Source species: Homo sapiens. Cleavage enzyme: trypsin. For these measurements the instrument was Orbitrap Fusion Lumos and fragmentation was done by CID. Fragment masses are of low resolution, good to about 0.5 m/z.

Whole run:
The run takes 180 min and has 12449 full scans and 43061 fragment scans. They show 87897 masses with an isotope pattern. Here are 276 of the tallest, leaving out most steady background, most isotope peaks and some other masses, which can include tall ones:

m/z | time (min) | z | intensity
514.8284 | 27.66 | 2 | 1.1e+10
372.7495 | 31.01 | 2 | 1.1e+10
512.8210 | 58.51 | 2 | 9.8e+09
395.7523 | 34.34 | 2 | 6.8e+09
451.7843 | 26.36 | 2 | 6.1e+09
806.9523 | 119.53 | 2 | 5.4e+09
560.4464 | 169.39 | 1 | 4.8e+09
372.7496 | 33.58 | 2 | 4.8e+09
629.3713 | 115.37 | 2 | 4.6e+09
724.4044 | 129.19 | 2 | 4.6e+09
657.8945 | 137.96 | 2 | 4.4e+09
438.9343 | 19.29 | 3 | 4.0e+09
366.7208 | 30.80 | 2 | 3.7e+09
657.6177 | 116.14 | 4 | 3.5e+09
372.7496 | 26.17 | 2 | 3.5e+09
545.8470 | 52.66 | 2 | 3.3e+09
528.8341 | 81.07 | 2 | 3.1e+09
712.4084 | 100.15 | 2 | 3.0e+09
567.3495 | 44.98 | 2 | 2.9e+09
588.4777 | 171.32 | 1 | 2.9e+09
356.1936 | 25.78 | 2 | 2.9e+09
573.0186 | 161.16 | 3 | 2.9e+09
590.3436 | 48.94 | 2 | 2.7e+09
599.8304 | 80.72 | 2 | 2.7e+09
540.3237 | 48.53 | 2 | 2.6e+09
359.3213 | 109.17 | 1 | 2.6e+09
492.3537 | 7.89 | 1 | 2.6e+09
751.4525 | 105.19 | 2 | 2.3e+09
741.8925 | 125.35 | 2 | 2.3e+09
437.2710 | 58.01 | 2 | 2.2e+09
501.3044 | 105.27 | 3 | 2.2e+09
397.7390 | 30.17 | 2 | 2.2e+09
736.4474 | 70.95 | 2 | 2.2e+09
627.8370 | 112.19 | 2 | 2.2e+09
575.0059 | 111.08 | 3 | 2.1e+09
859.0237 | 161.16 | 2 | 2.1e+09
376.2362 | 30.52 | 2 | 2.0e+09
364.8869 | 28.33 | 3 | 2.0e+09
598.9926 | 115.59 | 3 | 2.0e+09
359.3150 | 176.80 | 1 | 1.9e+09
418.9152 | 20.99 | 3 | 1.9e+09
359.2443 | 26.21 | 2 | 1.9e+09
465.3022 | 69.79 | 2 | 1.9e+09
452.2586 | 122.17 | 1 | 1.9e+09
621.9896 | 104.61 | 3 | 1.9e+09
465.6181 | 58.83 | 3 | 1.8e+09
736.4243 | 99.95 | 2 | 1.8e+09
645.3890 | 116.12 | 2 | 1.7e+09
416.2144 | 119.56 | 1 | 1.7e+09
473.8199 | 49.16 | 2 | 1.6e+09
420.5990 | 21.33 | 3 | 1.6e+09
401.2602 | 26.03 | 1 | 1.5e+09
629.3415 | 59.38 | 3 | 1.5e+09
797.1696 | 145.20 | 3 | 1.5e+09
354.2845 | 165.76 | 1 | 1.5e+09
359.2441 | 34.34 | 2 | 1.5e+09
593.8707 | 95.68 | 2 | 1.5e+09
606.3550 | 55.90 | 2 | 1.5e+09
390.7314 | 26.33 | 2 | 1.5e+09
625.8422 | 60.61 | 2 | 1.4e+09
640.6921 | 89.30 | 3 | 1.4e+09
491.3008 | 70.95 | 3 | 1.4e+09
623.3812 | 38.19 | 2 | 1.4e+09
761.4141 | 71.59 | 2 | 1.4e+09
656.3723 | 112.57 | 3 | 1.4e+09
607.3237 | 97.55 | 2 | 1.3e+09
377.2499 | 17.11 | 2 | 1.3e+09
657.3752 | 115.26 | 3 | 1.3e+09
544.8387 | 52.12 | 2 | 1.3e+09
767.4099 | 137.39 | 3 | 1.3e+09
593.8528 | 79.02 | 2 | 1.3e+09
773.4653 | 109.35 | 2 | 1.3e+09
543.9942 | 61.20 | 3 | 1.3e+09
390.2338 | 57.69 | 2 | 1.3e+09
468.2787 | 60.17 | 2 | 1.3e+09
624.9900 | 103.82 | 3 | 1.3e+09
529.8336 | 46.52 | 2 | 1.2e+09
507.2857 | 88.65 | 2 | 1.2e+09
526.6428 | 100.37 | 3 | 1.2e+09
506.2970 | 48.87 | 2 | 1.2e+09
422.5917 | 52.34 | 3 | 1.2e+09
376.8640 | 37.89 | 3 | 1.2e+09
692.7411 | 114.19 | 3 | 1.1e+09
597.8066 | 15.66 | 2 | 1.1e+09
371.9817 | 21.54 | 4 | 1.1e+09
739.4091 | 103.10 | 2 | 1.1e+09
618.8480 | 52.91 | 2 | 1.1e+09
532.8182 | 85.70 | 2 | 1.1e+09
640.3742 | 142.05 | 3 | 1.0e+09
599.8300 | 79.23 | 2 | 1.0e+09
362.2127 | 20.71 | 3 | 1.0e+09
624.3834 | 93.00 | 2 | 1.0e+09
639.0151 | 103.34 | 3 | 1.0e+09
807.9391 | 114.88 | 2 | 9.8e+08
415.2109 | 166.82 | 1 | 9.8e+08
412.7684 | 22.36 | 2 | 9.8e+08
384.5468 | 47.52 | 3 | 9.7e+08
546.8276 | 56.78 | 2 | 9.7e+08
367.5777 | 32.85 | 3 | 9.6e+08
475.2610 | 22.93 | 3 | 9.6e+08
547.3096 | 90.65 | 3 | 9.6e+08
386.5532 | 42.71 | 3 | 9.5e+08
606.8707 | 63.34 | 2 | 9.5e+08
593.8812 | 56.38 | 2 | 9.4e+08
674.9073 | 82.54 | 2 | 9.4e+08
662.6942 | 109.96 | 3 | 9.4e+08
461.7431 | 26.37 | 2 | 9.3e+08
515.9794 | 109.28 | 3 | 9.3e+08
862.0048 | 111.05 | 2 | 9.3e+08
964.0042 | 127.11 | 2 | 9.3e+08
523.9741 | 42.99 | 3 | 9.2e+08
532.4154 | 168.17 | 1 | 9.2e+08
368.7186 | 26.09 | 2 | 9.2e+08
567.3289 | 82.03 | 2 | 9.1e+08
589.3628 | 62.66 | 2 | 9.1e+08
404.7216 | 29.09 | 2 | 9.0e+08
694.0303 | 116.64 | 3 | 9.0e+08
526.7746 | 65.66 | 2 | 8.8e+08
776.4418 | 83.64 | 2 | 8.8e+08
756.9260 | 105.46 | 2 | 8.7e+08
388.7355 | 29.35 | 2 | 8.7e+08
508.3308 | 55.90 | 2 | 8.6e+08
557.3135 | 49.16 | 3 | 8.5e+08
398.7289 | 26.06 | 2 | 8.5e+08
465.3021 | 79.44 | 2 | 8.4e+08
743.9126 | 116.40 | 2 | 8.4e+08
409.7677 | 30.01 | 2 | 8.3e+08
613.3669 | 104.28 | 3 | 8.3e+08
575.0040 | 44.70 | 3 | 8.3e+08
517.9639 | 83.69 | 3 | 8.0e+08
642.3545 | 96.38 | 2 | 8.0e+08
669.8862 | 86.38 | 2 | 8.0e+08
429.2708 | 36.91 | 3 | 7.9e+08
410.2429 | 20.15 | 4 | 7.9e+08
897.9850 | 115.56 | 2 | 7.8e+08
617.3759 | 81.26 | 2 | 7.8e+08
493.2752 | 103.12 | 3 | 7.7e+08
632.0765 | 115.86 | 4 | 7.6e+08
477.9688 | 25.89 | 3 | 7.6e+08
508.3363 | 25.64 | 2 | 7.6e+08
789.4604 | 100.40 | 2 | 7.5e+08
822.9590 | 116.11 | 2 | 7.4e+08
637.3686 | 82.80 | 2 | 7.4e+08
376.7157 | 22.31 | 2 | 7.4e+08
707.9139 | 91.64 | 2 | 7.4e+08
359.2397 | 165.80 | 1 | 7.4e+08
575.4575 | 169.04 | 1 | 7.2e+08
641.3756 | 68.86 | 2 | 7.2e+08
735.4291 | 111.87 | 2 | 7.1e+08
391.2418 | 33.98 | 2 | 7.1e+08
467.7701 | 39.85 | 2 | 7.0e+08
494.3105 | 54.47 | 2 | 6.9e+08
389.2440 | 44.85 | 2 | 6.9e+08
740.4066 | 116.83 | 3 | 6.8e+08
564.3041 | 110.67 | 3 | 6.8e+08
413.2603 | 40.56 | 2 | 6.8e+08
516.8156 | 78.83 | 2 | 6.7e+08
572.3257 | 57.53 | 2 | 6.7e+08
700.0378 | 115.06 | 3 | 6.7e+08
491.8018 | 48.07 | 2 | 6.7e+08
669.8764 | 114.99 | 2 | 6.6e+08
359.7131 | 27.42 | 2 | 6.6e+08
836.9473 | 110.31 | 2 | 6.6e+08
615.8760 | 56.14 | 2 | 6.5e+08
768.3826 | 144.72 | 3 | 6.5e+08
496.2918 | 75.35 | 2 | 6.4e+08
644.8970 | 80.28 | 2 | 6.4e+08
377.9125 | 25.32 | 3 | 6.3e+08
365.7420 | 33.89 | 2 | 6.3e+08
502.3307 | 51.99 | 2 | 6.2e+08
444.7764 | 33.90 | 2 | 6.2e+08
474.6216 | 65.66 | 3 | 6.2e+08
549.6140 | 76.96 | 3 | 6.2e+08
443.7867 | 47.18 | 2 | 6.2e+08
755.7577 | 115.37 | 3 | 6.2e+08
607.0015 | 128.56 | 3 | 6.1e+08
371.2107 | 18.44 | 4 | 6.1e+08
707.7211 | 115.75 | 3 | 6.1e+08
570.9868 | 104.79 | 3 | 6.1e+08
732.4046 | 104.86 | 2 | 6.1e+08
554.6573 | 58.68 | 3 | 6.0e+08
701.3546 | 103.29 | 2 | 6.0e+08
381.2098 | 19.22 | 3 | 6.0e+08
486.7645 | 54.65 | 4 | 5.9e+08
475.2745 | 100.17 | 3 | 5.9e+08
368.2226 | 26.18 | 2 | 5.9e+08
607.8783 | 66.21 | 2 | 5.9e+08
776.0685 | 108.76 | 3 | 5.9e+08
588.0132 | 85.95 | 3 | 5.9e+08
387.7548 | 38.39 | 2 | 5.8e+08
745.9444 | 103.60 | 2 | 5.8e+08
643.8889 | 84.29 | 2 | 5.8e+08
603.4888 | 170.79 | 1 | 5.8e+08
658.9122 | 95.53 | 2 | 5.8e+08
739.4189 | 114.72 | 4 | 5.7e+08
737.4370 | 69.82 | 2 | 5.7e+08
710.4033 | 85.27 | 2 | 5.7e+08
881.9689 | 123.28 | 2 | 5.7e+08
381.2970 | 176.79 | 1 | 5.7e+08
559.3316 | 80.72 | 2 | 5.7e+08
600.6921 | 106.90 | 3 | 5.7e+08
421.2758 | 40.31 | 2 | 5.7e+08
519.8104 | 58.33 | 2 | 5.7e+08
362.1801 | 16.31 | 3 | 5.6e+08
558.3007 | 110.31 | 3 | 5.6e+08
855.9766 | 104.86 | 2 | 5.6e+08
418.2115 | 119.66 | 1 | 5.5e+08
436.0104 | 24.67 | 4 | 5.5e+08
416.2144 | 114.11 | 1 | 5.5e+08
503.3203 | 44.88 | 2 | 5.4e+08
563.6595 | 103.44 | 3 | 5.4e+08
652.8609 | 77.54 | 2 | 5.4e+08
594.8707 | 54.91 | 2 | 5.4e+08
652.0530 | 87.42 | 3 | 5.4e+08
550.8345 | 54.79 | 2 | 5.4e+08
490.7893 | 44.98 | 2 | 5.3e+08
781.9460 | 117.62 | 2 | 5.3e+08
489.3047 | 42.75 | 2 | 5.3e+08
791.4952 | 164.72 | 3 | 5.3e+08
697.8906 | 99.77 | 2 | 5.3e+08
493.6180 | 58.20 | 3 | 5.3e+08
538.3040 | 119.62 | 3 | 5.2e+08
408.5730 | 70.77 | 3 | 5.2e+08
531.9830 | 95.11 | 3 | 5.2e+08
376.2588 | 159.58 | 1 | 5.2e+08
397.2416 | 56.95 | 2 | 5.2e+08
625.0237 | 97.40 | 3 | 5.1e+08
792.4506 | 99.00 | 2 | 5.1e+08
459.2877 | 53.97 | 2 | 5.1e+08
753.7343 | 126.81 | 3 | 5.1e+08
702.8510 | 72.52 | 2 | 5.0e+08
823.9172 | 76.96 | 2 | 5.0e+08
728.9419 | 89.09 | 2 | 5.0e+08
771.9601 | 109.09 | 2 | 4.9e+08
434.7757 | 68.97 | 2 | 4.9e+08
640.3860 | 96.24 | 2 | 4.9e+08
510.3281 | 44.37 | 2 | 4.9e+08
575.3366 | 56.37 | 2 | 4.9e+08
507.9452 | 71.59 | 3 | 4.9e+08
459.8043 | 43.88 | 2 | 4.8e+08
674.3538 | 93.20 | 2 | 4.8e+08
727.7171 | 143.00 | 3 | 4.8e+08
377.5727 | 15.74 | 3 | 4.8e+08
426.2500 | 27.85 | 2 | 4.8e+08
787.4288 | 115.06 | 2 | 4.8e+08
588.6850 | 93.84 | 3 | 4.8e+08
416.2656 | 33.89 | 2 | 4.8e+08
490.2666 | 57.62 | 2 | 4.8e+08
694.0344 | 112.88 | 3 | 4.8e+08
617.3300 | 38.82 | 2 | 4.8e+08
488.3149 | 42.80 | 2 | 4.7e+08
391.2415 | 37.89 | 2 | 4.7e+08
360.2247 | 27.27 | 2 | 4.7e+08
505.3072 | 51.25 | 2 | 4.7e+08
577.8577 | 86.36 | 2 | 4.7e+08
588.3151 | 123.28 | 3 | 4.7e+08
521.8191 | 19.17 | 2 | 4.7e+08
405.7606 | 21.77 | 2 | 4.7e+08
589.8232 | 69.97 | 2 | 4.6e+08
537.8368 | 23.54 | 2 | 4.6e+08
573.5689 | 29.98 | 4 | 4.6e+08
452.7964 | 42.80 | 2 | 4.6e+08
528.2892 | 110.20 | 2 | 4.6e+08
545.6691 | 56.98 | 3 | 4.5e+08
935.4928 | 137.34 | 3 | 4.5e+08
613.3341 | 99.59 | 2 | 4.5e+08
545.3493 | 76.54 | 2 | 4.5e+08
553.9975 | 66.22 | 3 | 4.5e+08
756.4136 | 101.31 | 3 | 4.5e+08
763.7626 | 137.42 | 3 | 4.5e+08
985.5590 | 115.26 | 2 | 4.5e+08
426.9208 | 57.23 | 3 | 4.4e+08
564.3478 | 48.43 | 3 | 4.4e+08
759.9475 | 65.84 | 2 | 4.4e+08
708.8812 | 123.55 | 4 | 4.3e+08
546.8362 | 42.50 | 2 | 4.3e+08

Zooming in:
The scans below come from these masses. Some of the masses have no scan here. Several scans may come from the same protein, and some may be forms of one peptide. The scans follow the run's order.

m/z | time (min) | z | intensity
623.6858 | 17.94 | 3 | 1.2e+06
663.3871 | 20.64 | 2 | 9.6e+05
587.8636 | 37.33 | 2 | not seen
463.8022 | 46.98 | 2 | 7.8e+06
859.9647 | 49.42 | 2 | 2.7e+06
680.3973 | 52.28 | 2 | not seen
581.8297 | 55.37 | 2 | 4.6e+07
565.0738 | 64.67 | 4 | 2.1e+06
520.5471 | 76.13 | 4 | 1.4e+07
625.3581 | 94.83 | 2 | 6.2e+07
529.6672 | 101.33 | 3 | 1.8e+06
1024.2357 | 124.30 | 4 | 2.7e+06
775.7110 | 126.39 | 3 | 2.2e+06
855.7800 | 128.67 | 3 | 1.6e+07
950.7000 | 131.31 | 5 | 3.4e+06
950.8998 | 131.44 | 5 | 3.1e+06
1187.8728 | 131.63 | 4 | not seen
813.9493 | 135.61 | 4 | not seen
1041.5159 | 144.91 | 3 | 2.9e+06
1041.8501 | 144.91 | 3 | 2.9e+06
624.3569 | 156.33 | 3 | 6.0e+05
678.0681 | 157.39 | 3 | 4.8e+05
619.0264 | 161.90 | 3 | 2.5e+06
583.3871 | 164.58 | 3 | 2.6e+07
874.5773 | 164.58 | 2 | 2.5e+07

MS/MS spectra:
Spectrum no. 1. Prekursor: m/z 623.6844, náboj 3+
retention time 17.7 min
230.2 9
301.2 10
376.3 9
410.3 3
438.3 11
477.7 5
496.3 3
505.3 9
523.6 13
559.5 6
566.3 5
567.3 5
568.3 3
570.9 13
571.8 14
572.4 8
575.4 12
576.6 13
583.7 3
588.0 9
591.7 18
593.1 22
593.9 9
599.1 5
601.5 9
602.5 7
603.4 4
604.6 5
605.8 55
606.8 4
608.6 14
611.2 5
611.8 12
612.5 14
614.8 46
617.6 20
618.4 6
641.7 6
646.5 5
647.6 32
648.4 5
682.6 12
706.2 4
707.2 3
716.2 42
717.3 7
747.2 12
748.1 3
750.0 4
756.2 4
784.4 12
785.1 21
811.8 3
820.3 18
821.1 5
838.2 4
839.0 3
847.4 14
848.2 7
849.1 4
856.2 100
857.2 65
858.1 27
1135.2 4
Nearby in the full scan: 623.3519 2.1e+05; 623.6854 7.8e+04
Interpretation: [TMT6plex]-AHHAAC[Carbamidomethyl]K[TMT6plex]EEK[TMT6plex] via the M+1 peak [near certain]
Identified fragments: 301.2: b1, 376.3: y1, 410.3: a2, 438.3: b2, 496.3: y4^2, 505.3: y2, 523.6: y9^3, 575.4: b3, 576.6: y5^2, 611.8: y6^2, 646.5: b4, 647.6: y7^2, 682.6: b8^2, 716.2: y8^2, 747.2: b9^2, 784.4: y9^2

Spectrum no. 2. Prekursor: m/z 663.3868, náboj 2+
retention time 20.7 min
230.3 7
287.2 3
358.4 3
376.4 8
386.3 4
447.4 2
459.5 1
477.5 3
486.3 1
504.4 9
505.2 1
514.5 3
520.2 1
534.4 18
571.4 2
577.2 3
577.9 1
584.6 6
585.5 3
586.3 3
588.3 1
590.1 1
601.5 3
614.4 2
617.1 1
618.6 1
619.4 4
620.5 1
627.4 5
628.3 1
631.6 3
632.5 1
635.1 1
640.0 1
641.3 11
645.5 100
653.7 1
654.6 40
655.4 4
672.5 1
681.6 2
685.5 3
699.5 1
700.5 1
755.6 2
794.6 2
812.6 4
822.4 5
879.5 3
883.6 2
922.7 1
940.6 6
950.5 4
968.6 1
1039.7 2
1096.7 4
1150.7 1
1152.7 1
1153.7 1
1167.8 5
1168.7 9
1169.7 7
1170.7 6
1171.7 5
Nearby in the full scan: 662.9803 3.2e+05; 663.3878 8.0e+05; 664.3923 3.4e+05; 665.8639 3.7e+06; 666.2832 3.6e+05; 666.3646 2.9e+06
Interpretation: [TMT6plex]-GVGAGNHGAK[TMT6plex] [near certain]
Identified fragments: 287.2: b1, 376.4: y1, 386.3: b2, 504.4: y3, 505.2: y3+i, 514.5: b4, 571.4: b5, 641.3: y4, 654.6: p-18^2, 685.5: b6, 755.6: y5, 812.6: y6, 822.4: b7, 879.5: b8, 883.6: y7, 940.6: y8, 950.5: b9

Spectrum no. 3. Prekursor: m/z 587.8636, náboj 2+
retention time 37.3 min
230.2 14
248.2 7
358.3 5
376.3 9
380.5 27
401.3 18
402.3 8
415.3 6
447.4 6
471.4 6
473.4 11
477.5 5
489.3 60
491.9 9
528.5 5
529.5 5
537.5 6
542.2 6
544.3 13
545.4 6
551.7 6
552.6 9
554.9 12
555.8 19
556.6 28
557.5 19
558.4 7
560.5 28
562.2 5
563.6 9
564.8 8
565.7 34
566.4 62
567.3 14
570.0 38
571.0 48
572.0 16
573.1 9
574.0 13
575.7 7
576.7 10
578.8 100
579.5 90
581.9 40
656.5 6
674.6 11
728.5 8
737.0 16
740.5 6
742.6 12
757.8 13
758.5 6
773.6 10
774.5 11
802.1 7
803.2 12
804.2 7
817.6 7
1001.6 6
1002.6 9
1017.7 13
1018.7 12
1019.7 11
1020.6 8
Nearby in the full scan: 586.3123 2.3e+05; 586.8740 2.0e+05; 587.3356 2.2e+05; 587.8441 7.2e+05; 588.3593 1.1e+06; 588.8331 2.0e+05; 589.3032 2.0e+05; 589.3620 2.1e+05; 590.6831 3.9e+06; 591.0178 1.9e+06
Interpretation: no peptide assigned

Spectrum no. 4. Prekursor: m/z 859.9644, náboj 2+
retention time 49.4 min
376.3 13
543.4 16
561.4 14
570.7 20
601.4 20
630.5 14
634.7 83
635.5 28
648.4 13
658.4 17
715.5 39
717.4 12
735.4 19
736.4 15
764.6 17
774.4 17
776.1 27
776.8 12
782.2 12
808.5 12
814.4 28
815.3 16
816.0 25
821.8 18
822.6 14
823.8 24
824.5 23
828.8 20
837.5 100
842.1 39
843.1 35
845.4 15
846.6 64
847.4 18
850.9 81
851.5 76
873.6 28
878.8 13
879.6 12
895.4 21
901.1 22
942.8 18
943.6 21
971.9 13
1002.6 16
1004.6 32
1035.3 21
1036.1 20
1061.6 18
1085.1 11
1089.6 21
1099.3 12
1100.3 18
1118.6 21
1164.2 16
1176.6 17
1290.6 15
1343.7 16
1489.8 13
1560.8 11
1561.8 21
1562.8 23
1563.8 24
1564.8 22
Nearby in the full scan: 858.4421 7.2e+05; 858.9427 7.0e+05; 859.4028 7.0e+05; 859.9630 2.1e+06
Interpretation: [TMT6plex]-AQNSSGVMGGPQK[TMT6plex] [near certain]
Identified fragments: 376.3: y1, 543.4: b3, 601.4: y3, 630.5: b4, 658.4: y4, 715.5: y5, 717.4: b5, 774.4: b6, 846.6: y6, 847.4: y6+i, 850.9: p-18^2, 873.6: b7, 1002.6: y8, 1004.6: b8, 1061.6: b9, 1089.6: y9, 1118.6: b10, 1176.6: y10, 1290.6: y11, 1343.7: b12

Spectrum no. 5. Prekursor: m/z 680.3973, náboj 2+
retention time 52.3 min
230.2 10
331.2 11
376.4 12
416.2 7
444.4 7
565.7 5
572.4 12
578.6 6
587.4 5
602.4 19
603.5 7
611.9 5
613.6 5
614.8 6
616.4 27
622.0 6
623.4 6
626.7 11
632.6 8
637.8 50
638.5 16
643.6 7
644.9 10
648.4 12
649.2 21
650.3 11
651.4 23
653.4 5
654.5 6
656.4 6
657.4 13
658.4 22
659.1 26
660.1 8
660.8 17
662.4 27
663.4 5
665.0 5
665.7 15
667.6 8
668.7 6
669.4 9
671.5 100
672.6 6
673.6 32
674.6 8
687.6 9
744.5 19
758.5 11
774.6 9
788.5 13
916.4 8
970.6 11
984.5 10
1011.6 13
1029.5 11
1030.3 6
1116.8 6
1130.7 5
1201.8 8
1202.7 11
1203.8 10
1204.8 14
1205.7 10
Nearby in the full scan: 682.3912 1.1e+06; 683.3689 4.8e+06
Interpretation: [TMT6plex]-DLNESPVK[TMT6plex] [toss-up]
Identified fragments: 376.4: y1, 572.4: b3 or y3, 671.5: p-18^2, 788.5: y5, 984.5: b7

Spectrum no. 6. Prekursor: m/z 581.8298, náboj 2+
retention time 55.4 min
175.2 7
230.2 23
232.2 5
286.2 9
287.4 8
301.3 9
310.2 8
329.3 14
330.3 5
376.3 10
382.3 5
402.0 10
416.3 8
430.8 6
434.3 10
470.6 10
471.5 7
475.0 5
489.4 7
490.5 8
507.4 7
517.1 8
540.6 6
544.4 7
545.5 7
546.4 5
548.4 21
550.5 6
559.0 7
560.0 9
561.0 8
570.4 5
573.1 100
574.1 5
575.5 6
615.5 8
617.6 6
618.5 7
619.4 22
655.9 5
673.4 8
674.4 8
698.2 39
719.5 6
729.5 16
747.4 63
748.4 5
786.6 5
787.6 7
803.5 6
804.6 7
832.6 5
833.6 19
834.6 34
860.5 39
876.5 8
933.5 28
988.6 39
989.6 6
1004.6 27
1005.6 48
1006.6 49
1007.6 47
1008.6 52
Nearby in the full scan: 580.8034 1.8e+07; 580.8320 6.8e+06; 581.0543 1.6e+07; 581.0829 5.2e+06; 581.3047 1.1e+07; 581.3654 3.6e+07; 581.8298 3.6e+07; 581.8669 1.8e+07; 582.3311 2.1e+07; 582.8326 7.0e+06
Interpretation: [TMT6plex]-GFNAQLQR [near certain]
Identified fragments: 175.2: y1, 286.2: y2-17, 434.3: b2, 544.4: y4, 548.4: b3, 573.1: p-18^2, 615.5: y5, 619.4: b4, 719.5: a5, 729.5: y6, 747.4: b5, 748.4: b5+i, 832.6: a6, 860.5: b6, 876.5: y7, 988.6: b7, 989.6: b7+i

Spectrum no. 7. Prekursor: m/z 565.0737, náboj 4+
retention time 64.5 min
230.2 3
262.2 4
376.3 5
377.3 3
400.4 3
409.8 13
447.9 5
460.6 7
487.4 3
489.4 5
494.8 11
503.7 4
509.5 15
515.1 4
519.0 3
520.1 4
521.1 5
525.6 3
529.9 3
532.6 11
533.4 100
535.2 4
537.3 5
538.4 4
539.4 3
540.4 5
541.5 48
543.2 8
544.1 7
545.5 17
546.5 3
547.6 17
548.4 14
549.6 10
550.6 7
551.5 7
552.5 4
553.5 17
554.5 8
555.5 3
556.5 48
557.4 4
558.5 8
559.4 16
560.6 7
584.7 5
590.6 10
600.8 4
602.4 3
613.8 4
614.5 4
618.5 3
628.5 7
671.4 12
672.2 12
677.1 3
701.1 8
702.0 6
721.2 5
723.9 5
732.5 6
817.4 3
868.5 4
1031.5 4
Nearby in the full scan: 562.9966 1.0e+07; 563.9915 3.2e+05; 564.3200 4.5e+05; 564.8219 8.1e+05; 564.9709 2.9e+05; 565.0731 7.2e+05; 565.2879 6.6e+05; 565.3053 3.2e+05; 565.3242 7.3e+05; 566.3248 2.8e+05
Interpretation: [TMT6plex]-IDGSNTVDHK[TMT6plex]NEIK[TMT6plex] [near certain]
Identified fragments: 376.3: y1, 489.4: y2, 509.5: b10^3, 541.5: b11-18^3, 545.5: y5^2, 547.6: b11^3, 590.6: b12^3, 602.4: b4, 618.5: y3, 671.4: y7^2, 732.5: y4, 817.4: b6, 1031.5: b8

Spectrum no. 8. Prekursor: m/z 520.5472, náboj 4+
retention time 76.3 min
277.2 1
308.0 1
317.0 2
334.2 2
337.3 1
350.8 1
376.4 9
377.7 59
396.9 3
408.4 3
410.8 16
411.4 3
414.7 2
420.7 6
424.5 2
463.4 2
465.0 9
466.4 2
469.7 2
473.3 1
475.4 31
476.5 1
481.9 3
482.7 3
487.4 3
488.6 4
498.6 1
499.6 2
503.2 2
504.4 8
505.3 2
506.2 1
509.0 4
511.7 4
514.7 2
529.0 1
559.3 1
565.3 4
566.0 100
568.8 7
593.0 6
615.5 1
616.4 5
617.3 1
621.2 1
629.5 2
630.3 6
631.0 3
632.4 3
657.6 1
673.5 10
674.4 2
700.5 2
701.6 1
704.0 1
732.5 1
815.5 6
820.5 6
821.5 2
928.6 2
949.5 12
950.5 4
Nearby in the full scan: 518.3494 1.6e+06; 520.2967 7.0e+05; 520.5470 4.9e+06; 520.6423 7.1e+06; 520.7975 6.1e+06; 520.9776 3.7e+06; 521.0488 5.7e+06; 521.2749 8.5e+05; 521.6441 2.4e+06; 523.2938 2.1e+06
Interpretation: no peptide assigned

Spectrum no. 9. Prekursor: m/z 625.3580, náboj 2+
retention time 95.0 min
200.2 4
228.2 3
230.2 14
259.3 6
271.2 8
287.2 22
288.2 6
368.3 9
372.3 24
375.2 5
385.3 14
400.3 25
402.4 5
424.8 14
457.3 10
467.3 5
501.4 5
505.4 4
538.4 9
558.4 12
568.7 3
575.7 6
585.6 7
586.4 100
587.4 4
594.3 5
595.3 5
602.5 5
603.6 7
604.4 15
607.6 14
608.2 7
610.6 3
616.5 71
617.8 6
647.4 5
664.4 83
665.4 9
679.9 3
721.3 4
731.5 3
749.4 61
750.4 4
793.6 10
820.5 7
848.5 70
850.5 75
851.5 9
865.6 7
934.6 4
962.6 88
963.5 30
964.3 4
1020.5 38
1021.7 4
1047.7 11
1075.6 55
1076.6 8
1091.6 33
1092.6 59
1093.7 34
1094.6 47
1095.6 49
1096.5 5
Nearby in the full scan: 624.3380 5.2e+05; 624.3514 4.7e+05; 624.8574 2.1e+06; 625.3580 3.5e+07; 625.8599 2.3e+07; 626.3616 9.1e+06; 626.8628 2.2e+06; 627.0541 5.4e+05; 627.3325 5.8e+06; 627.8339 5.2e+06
Interpretation: [TMT6plex]-GIGEYVNIR [near certain]
Identified fragments: 259.3: a1, 271.2: y2-17, 287.2: b1, 288.2: y2, 372.3: a2, 385.3: y3-17, 400.3: b2, 457.3: b3, 501.4: y4, 558.4: a4, 586.4: b4, 587.4: b4+i, 616.5: p-18^2, 647.4: y5-17, 664.4: y5, 665.4: y5+i, 731.5: b5-18, 749.4: b5, 750.4: b5+i, 793.6: y6, 820.5: a6, 848.5: b6, 850.5: y7, 851.5: y7+i, 934.6: a7, 962.6: b7, 1047.7: a8, 1075.6: b8, 1076.6: b8+i

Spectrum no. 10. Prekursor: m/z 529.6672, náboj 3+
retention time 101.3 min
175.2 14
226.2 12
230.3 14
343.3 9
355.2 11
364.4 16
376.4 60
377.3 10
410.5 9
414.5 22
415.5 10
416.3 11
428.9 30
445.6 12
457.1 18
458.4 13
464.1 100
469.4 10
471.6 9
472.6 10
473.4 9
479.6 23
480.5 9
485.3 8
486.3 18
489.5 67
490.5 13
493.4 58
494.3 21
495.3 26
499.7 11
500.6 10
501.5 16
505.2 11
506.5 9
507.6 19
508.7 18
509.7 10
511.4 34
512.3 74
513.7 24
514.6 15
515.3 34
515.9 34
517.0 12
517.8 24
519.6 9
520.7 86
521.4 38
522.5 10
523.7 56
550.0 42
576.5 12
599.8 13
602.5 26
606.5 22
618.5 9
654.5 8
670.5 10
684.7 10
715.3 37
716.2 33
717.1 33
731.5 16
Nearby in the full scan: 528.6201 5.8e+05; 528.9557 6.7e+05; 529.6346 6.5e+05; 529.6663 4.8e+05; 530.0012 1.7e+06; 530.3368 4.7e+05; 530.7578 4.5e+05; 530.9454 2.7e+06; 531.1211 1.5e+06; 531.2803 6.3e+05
Interpretation: [TMT6plex]-RLVEEELLK[TMT6plex] [near certain]
Identified fragments: 364.4: b4^2, 376.4: y1, 377.3: y1+i, 428.9: b5^2, 489.5: y2, 490.5: y2+i, 493.4: b6^2, 495.3: y6^2, 523.7: p-18^3, 550.0: b7^2, 602.5: y3, 606.5: b8^2, 731.5: y4

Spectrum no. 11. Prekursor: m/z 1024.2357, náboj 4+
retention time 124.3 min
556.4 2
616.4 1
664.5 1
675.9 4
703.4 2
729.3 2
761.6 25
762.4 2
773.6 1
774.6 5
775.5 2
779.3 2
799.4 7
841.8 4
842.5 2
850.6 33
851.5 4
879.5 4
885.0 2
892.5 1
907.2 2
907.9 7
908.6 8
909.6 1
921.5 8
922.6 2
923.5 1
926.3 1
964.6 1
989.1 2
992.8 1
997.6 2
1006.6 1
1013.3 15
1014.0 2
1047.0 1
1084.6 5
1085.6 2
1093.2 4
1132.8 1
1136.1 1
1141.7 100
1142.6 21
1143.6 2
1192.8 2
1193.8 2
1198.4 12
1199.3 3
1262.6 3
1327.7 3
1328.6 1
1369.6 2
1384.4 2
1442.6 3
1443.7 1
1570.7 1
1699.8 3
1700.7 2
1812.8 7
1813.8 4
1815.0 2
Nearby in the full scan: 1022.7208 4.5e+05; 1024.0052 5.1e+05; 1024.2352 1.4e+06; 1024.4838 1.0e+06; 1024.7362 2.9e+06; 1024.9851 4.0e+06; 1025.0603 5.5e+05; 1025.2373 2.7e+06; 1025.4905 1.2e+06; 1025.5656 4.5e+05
Interpretation: [TMT6plex]-TPQFAFYNEDQELPC[Carbamidomethyl]PLGPGEC[Carbamidomethyl]YELHVHC[Carbamidomethyl]K[TMT6plex] [near certain]
Identified fragments: 556.4: b3, 675.9: y15^3, 703.4: b4, 761.6: y17^3, 774.6: b5, 775.5: b5+i, 799.4: y18^3, 850.6: b12^2, 879.5: y12^2, 907.9: y13^2, 921.5: b6, 922.6: b6+i, 1013.3: y15^2, 1084.6: b7, 1085.6: b7+i, 1093.2: y16^2, 1141.7: y17^2, 1198.4: y18^2, 1262.6: y19^2, 1327.7: b9, 1328.6: b9+i, 1442.6: b10, 1443.7: b10+i, 1699.8: b12, 1700.7: b12+i, 1812.8: b13, 1813.8: b13+i

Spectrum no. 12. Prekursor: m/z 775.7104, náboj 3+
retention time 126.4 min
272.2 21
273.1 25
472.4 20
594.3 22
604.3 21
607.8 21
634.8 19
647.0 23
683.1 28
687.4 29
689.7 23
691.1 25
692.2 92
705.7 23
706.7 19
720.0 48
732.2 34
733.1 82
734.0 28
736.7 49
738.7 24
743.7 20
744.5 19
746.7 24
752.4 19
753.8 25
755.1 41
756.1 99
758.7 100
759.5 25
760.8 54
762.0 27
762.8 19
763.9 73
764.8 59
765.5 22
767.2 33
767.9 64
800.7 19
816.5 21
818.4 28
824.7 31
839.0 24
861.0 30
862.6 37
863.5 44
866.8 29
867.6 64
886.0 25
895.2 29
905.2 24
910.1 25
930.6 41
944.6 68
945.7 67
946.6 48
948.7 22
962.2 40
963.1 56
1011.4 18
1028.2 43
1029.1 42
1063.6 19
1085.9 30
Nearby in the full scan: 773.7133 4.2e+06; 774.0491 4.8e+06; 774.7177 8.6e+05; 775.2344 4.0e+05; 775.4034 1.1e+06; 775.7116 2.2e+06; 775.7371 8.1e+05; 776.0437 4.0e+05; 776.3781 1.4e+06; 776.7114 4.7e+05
Interpretation: [TMT6plex]-C[Carbamidomethyl]LALEQPFQFSQEDMPR [very likely]
Identified fragments: 272.2: y2, 687.4: b4, 816.5: b5, 862.6: y7, 944.6: b6, 962.2: b14^2

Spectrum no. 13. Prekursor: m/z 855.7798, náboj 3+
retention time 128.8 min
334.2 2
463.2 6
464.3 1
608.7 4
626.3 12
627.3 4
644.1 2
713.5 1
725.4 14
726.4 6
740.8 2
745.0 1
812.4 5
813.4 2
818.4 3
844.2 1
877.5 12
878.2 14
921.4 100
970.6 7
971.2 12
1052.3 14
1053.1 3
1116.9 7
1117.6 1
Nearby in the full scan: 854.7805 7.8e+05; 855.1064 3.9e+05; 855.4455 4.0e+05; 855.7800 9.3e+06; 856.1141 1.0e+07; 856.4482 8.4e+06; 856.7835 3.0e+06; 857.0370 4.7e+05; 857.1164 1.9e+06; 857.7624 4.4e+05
Interpretation: [Acetyl]-AGYEYVSPEQLAGFDK[TMT6plex]YK[TMT6plex] [very likely]
Identified fragments: 334.2: b3, 463.2: b4, 464.3: b4+i, 626.3: b5, 627.3: b5+i, 725.4: b6, 726.4: b6+i, 812.4: b7, 813.4: b7+i, 818.4: y17^3, 877.5: y11^2, 921.4: y12^2, 970.6: y13^2, 1052.3: y14^2, 1116.9: y15^2

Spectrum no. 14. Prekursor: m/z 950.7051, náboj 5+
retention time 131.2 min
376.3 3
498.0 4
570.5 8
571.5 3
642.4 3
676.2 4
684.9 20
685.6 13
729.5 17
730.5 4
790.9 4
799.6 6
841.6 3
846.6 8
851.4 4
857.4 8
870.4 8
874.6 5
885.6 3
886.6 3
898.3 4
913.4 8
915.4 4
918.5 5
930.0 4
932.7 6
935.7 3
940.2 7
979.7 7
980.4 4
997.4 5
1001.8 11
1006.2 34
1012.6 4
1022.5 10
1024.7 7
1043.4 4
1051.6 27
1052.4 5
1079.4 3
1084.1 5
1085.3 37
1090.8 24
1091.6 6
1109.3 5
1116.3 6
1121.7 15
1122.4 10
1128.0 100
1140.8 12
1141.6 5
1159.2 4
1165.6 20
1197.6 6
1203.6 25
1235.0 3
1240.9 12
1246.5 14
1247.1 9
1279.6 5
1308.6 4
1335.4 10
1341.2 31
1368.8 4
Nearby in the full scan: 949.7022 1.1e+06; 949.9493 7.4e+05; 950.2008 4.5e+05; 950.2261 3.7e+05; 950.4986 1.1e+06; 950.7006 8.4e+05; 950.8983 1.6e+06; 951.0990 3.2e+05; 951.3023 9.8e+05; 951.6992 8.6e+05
Interpretation: [TMT6plex]-VAQNSPSVENIQTSQAEQAK[TMT6plex]PLQEDILMQNIETVHPFR via the M+1 peak [likely]; alternatively [TMT6plex]-VAQNSPSVENIQTSQAEQAK[TMT6plex]PLQEDILMQN[Deamidated]IETVHPFR [long shot]
The 1 Da shift has two readings: isotope or deamidation.
Identified fragments for the leading candidate: 642.4: b4, 684.9: b11^2, 729.5: b5, 730.5: b5+i, 885.6: y7, 913.4: b7, 1012.6: b8, 1022.5: y24^3, 1051.6: y25^3, 1085.3: y26^3, 1090.8: y18^2, 1128.0: y27^3, 1165.6: y28^3, 1203.6: y29^3, 1240.9: y10, 1246.5: y30^3, 1341.2: y33^3

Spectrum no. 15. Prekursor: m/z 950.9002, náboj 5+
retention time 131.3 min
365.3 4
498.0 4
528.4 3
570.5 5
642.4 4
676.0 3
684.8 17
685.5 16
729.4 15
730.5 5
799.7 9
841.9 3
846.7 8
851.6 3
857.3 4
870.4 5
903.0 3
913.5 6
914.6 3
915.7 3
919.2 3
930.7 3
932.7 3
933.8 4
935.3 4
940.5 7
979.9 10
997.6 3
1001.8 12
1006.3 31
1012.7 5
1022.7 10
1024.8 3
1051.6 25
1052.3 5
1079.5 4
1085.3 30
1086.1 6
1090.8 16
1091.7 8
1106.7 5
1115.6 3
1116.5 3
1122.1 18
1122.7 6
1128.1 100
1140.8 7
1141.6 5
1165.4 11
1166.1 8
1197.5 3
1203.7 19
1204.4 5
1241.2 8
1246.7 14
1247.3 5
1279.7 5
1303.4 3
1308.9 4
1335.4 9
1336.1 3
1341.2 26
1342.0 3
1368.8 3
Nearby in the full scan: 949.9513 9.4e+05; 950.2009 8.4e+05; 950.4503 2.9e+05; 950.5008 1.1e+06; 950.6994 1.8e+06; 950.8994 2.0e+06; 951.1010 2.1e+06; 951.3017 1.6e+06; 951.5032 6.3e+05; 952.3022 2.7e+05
Interpretation: [TMT6plex]-VAQNSPSVENIQTSQAEQAK[TMT6plex]PLQEDILMQNIETVHPFR via the M+2 peak [likely]
Identified fragments: 528.4: b3, 642.4: b4, 684.8: b11^2, 729.4: b5, 730.5: b5+i, 799.7: y13^2 or b13^2, 846.7: y19^3, 913.5: b7, 914.6: b7+i, 979.9: y23^3, 1012.7: b8, 1051.6: y25^3, 1085.3: y26^3, 1090.8: y18^2, 1106.7: b19^2, 1141.6: b9, 1165.4: y28^3, 1203.7: y29^3, 1246.7: y30^3

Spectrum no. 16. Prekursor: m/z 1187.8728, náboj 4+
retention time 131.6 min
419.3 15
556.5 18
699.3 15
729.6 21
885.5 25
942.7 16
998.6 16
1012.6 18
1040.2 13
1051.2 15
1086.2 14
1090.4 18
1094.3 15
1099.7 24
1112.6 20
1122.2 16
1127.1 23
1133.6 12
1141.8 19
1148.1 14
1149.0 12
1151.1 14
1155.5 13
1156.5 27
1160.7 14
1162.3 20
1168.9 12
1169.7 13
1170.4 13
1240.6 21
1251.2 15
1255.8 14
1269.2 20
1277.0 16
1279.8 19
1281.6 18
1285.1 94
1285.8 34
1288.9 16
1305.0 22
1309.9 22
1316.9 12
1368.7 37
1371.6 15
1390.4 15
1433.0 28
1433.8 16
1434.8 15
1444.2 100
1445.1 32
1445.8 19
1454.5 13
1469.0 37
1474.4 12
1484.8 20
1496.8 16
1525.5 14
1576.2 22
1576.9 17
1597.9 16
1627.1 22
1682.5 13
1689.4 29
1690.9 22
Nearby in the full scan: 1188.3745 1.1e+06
Interpretation: [TMT6plex]-VAQNSPSVENIQTSQAEQAK[TMT6plex]PLQEDILMQNIETVHPFR [near certain]
Identified fragments: 419.3: y3, 556.5: y4, 729.6: b5, 885.5: y7, 998.6: y8, 1012.6: b8, 1112.6: y9, 1141.8: b9, 1240.6: y10, 1255.8: b10, 1269.2: y19^2, 1285.1: b20^2, 1305.0: y20^2, 1368.7: b11 or y21^2, 1371.6: y11, 1390.4: b22^2, 1444.2: b35^3, 1454.5: b23^2, 1469.0: y23^2, 1474.4: y37^3, 1484.8: y12, 1496.8: b12, 1576.2: y25^2 or b25^2, 1597.9: y13 or b13, 1627.1: y26^2, 1689.4: b27^2, 1690.9: y27^2

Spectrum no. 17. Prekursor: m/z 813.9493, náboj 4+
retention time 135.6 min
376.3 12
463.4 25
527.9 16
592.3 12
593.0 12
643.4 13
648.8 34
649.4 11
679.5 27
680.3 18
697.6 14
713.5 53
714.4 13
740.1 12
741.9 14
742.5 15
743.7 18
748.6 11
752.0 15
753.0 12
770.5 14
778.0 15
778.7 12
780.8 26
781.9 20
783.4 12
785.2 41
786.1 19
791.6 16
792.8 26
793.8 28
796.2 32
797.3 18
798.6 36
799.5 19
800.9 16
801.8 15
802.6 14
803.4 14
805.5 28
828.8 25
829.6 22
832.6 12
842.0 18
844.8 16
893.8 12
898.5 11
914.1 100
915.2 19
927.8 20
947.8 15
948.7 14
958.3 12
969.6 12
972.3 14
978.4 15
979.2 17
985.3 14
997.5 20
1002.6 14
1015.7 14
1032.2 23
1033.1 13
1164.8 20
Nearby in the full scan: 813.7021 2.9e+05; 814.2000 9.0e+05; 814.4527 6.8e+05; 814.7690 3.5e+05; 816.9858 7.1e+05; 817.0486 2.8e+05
Interpretation: [TMT6plex]-RLVVLDEELEGISPDELK[TMT6plex]DELPER via the M+1 peak [near certain]
Identified fragments: 463.4: b6^2, 527.9: b7^2, 643.4: y5, 648.8: b9^2, 679.5: b4-18 or y9^2, 697.6: b4, 713.5: b10^2, 741.9: b11^2, 785.2: y11^2, 798.6: b12^2, 842.0: b13^2, 914.1: y14^2

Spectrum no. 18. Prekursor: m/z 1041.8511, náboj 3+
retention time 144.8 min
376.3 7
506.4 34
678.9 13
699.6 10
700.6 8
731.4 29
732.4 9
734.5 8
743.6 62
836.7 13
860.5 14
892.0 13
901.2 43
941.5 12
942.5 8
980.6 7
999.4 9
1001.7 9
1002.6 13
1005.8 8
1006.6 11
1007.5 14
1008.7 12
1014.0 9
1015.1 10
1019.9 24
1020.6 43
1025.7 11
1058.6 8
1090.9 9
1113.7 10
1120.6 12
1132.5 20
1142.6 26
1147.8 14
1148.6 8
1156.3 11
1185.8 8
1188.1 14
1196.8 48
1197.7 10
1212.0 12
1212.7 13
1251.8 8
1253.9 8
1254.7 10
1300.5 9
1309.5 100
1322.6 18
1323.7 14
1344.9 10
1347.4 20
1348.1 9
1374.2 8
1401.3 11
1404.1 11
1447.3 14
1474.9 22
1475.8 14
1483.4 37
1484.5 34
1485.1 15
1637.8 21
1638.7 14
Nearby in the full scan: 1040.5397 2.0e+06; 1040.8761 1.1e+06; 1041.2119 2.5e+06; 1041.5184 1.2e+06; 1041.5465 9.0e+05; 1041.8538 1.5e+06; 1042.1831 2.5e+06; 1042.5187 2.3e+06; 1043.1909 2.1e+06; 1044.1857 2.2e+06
Interpretation: [TMT6plex]-SIWDEFISDEADEK[TMT6plex]TYNDALFR via the M+1 peak [near certain]
Identified fragments: 506.4: y4, 678.9: y9^2, 731.4: b4, 732.4: b4+i, 743.6: y10^2, 836.7: y12^2 or y19^3, 860.5: b5, 892.0: y13-18^2, 901.2: y13^2, 999.4: y8, 1007.5: b6, 1008.7: b6+i, 1058.6: y16^2, 1120.6: b7, 1132.5: y17^2, 1185.8: b16-18^2, 1196.8: y18^2, 1251.8: b17^2, 1253.9: y19^2, 1309.5: b18^2, 1322.6: b9, 1323.7: b9+i, 1344.9: b19^2, 1347.4: y20^2, 1401.3: b20^2, 1404.1: y21^2, 1474.9: b21^2, 1637.8: b12, 1638.7: b12+i

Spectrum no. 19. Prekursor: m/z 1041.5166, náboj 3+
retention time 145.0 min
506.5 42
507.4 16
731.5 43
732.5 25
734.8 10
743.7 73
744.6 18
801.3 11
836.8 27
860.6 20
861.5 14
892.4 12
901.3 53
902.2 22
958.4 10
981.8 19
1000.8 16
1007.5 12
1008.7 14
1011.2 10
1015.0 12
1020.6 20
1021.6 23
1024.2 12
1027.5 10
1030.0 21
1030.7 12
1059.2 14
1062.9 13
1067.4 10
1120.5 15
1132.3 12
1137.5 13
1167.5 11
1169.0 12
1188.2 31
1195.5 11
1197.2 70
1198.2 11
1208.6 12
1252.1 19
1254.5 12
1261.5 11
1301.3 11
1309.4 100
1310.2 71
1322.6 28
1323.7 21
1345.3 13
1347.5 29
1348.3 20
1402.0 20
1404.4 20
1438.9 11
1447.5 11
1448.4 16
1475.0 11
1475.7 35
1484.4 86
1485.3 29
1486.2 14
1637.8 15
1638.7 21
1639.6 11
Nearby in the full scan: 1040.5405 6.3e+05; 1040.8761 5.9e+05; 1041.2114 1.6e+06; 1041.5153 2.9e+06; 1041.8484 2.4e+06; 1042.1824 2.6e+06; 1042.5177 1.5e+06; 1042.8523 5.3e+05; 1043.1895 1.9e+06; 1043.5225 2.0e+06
Interpretation: [TMT6plex]-SIWDEFISDEADEK[TMT6plex]TYNDALFR [near certain]
Identified fragments: 506.5: y4, 507.4: y4+i, 731.5: b4, 732.5: b4+i, 743.7: y10^2, 801.3: y11^2, 836.8: y12^2 or y19^3, 860.6: b5, 861.5: b5+i, 901.3: y13^2, 958.4: y14^2, 1007.5: b6, 1062.9: b14^2, 1120.5: b7, 1132.3: y17^2, 1252.1: b17^2, 1254.5: y19^2, 1309.4: b18^2, 1322.6: b9, 1323.7: b9+i, 1347.5: y20^2, 1475.0: b21^2, 1637.8: b12

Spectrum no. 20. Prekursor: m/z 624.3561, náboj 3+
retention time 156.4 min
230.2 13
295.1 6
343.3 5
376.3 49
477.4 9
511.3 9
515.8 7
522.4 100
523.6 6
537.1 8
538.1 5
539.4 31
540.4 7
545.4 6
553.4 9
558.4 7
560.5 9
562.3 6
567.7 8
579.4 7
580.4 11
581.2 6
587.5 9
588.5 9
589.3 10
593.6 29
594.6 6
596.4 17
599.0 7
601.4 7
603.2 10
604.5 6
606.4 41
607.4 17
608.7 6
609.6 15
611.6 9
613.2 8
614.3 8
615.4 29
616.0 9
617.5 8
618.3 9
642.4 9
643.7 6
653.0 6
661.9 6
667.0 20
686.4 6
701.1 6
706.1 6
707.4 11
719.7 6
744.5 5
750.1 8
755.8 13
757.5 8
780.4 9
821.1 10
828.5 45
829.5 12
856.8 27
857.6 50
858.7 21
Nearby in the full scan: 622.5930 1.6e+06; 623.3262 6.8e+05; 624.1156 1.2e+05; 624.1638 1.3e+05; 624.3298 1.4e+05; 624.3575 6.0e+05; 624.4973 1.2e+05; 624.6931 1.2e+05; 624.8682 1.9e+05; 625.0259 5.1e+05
Interpretation: [TMT6plex]-WLLWPM[Oxidation]LFPVAPR [very likely]
Identified fragments: 343.3: y3, 511.3: b2-18, 522.4: y9^2, 539.4: y5, 540.4: y5+i, 593.6: b7^2, 615.4: y10^2, 642.4: b3, 667.0: b8^2, 686.4: y6, 828.5: b4, 829.5: b4+i

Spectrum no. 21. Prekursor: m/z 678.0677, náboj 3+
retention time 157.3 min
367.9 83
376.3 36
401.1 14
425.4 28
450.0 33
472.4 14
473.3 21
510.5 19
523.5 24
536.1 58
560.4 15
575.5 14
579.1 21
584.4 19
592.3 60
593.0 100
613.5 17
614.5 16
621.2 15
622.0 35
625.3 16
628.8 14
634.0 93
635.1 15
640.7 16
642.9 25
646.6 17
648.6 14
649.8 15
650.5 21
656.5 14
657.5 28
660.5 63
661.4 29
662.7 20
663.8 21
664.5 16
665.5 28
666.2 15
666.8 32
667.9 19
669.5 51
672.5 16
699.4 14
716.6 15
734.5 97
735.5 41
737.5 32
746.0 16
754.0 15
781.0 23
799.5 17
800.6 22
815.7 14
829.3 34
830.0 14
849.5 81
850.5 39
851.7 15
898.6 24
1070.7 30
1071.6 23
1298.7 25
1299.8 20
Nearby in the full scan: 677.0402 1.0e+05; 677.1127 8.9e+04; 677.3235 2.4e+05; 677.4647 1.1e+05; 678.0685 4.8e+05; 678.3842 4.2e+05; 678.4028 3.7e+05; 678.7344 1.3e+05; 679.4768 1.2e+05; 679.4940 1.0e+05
Interpretation: [TMT6plex]-VLLMLVDGIDPNFK[TMT6plex] [near certain]
Identified fragments: 367.9: y4^2, 376.3: y1, 425.4: y5^2, 450.0: b6^2, 510.5: y7^2, 536.1: b8^2, 592.3: b9^2, 734.5: y4, 735.5: y4+i, 799.5: b5, 829.3: b13^2, 849.5: y5, 850.5: y5+i, 898.6: b6, 1070.7: b8, 1071.6: b8+i, 1298.7: b10, 1299.8: b10+i

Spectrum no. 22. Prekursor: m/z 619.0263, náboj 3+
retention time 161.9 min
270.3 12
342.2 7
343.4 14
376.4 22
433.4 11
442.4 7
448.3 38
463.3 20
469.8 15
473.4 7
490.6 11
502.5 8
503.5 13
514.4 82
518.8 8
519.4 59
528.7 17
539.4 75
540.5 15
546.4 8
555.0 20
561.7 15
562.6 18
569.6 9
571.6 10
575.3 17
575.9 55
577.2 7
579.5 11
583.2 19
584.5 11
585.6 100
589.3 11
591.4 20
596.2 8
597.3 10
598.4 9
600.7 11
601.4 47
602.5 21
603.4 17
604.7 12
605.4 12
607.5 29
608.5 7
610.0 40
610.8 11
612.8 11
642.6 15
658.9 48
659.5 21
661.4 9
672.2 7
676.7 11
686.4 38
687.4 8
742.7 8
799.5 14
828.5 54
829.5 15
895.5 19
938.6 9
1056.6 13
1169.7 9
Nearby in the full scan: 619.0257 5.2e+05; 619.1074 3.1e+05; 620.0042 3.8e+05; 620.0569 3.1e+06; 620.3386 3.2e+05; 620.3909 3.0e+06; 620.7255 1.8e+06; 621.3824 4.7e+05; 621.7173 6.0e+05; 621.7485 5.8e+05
Against scan 20, the neutral mass is about 15.99 Da lighter. Shared peaks include that scan's b3, b4, y3, y5 and y6. Moved by the same mass, divided by the ion's charge: scan 20's b7^2 to 585.6, b8^2 to 658.9, y9^2 to 514.4, y10^2 to 607.5.
Interpretation: [TMT6plex]-WLLWPMLFPVAPR [near certain]
Identified fragments: 270.3: y5^2, 343.4: y3, 442.4: y4, 514.4: y9^2, 539.4: y5, 540.5: y5+i, 585.6: b7^2, 607.5: y10^2, 642.6: b3, 658.9: b8^2, 686.4: y6, 687.4: y6+i, 799.5: y7, 828.5: b4, 829.5: b4+i, 1056.6: b6, 1169.7: b7

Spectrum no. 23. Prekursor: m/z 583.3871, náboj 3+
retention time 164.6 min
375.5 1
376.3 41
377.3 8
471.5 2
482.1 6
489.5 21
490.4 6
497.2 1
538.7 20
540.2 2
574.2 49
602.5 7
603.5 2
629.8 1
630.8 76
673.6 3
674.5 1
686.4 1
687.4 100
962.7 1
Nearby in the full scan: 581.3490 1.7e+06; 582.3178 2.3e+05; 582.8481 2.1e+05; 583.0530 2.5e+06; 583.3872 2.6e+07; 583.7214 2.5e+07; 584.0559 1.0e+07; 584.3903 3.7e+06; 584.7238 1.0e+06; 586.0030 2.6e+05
Interpretation: [TMT6plex]-LFPLYVLALLK[TMT6plex] [near certain]
Identified fragments: 376.3: y1, 377.3: y1+i, 471.5: y2-18, 482.1: b6^2, 489.5: y2, 490.4: b2, 538.7: b7^2, 574.2: b8^2, 602.5: y3, 603.5: y3+i, 630.8: b9^2, 673.6: y4, 674.5: y4+i, 687.4: b10^2, 962.7: b6

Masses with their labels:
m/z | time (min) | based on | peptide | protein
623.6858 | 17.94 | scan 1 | [TMT6plex]-AHHAAC[Carbamidomethyl]K[TMT6plex]EEK[TMT6plex] via the M+1 peak | PACSIN2
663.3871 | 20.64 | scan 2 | [TMT6plex]-GVGAGNHGAK[TMT6plex] | BCL9L
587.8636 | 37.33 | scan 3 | unknown | -
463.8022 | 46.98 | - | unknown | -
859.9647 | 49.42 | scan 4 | [TMT6plex]-AQNSSGVMGGPQK[TMT6plex] | BCL9L
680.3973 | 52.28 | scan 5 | [TMT6plex]-DLNESPVK[TMT6plex] (uncertain) | UIMC1, if the peptide is right
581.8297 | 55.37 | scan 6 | [TMT6plex]-GFNAQLQR | LAMB3
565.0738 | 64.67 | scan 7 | [TMT6plex]-IDGSNTVDHK[TMT6plex]NEIK[TMT6plex] | XRN1
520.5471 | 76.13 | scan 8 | unknown | -
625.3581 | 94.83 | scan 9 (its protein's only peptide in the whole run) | [TMT6plex]-GIGEYVNIR | DHX38 (rests on one peptide)
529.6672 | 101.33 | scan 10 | [TMT6plex]-RLVEEELLK[TMT6plex] | HIRIP3
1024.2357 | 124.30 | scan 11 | [TMT6plex]-TPQFAFYNEDQELPC[Carbamidomethyl]PLGPGEC[Carbamidomethyl]YELHVHC[Carbamidomethyl]K[TMT6plex] | MOV10
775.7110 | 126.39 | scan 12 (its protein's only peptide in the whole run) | [TMT6plex]-C[Carbamidomethyl]LALEQPFQFSQEDMPR | SENP5 (rests on one peptide)
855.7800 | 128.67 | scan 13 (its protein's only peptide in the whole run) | [Acetyl]-AGYEYVSPEQLAGFDK[TMT6plex]YK[TMT6plex] | SELENOI (rests on one peptide)
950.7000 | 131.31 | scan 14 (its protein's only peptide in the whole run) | [TMT6plex]-VAQNSPSVENIQTSQAEQAK[TMT6plex]PLQEDILMQNIETVHPFR via the M+1 peak (uncertain) | PHF3, if the peptide is right (rests on one peptide)
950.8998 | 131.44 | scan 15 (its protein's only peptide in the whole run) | [TMT6plex]-VAQNSPSVENIQTSQAEQAK[TMT6plex]PLQEDILMQNIETVHPFR via the M+2 peak (uncertain) | PHF3, if the peptide is right (rests on one peptide)
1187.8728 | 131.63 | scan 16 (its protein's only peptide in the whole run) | [TMT6plex]-VAQNSPSVENIQTSQAEQAK[TMT6plex]PLQEDILMQNIETVHPFR | PHF3 (rests on one peptide)
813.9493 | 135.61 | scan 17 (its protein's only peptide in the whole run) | [TMT6plex]-RLVVLDEELEGISPDELK[TMT6plex]DELPER via the M+1 peak | GMFB (rests on one peptide)
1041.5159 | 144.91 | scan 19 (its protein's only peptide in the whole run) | [TMT6plex]-SIWDEFISDEADEK[TMT6plex]TYNDALFR | CLDND1 (rests on one peptide)
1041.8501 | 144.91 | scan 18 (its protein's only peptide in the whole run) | [TMT6plex]-SIWDEFISDEADEK[TMT6plex]TYNDALFR via the M+1 peak | CLDND1 (rests on one peptide)
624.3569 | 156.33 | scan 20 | [TMT6plex]-WLLWPM[Oxidation]LFPVAPR | MOV10
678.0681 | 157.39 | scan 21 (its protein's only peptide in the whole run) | [TMT6plex]-VLLMLVDGIDPNFK[TMT6plex] | EHMT1 (rests on one peptide)
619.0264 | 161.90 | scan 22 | [TMT6plex]-WLLWPMLFPVAPR | MOV10
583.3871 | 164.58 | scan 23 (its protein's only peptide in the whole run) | [TMT6plex]-LFPLYVLALLK[TMT6plex] | SEC24B (rests on one peptide)
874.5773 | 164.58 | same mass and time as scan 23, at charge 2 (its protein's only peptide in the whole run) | [TMT6plex]-LFPLYVLALLK[TMT6plex] | SEC24B (rests on one peptide)

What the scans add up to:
- Scans 2 and 4: 2 peptides of B-cell CLL/lymphoma 9-like protein (BCL9L, Q86UU0). These scans cover residues 74-83 and 822-834 of its 1499 residues.
- Scans 11, 20 and 22: 2 peptides of Helicase MOV-10 (MOV10, Q9HCE1). These scans cover residues 174-203 and 467-479 of its 1003 residues.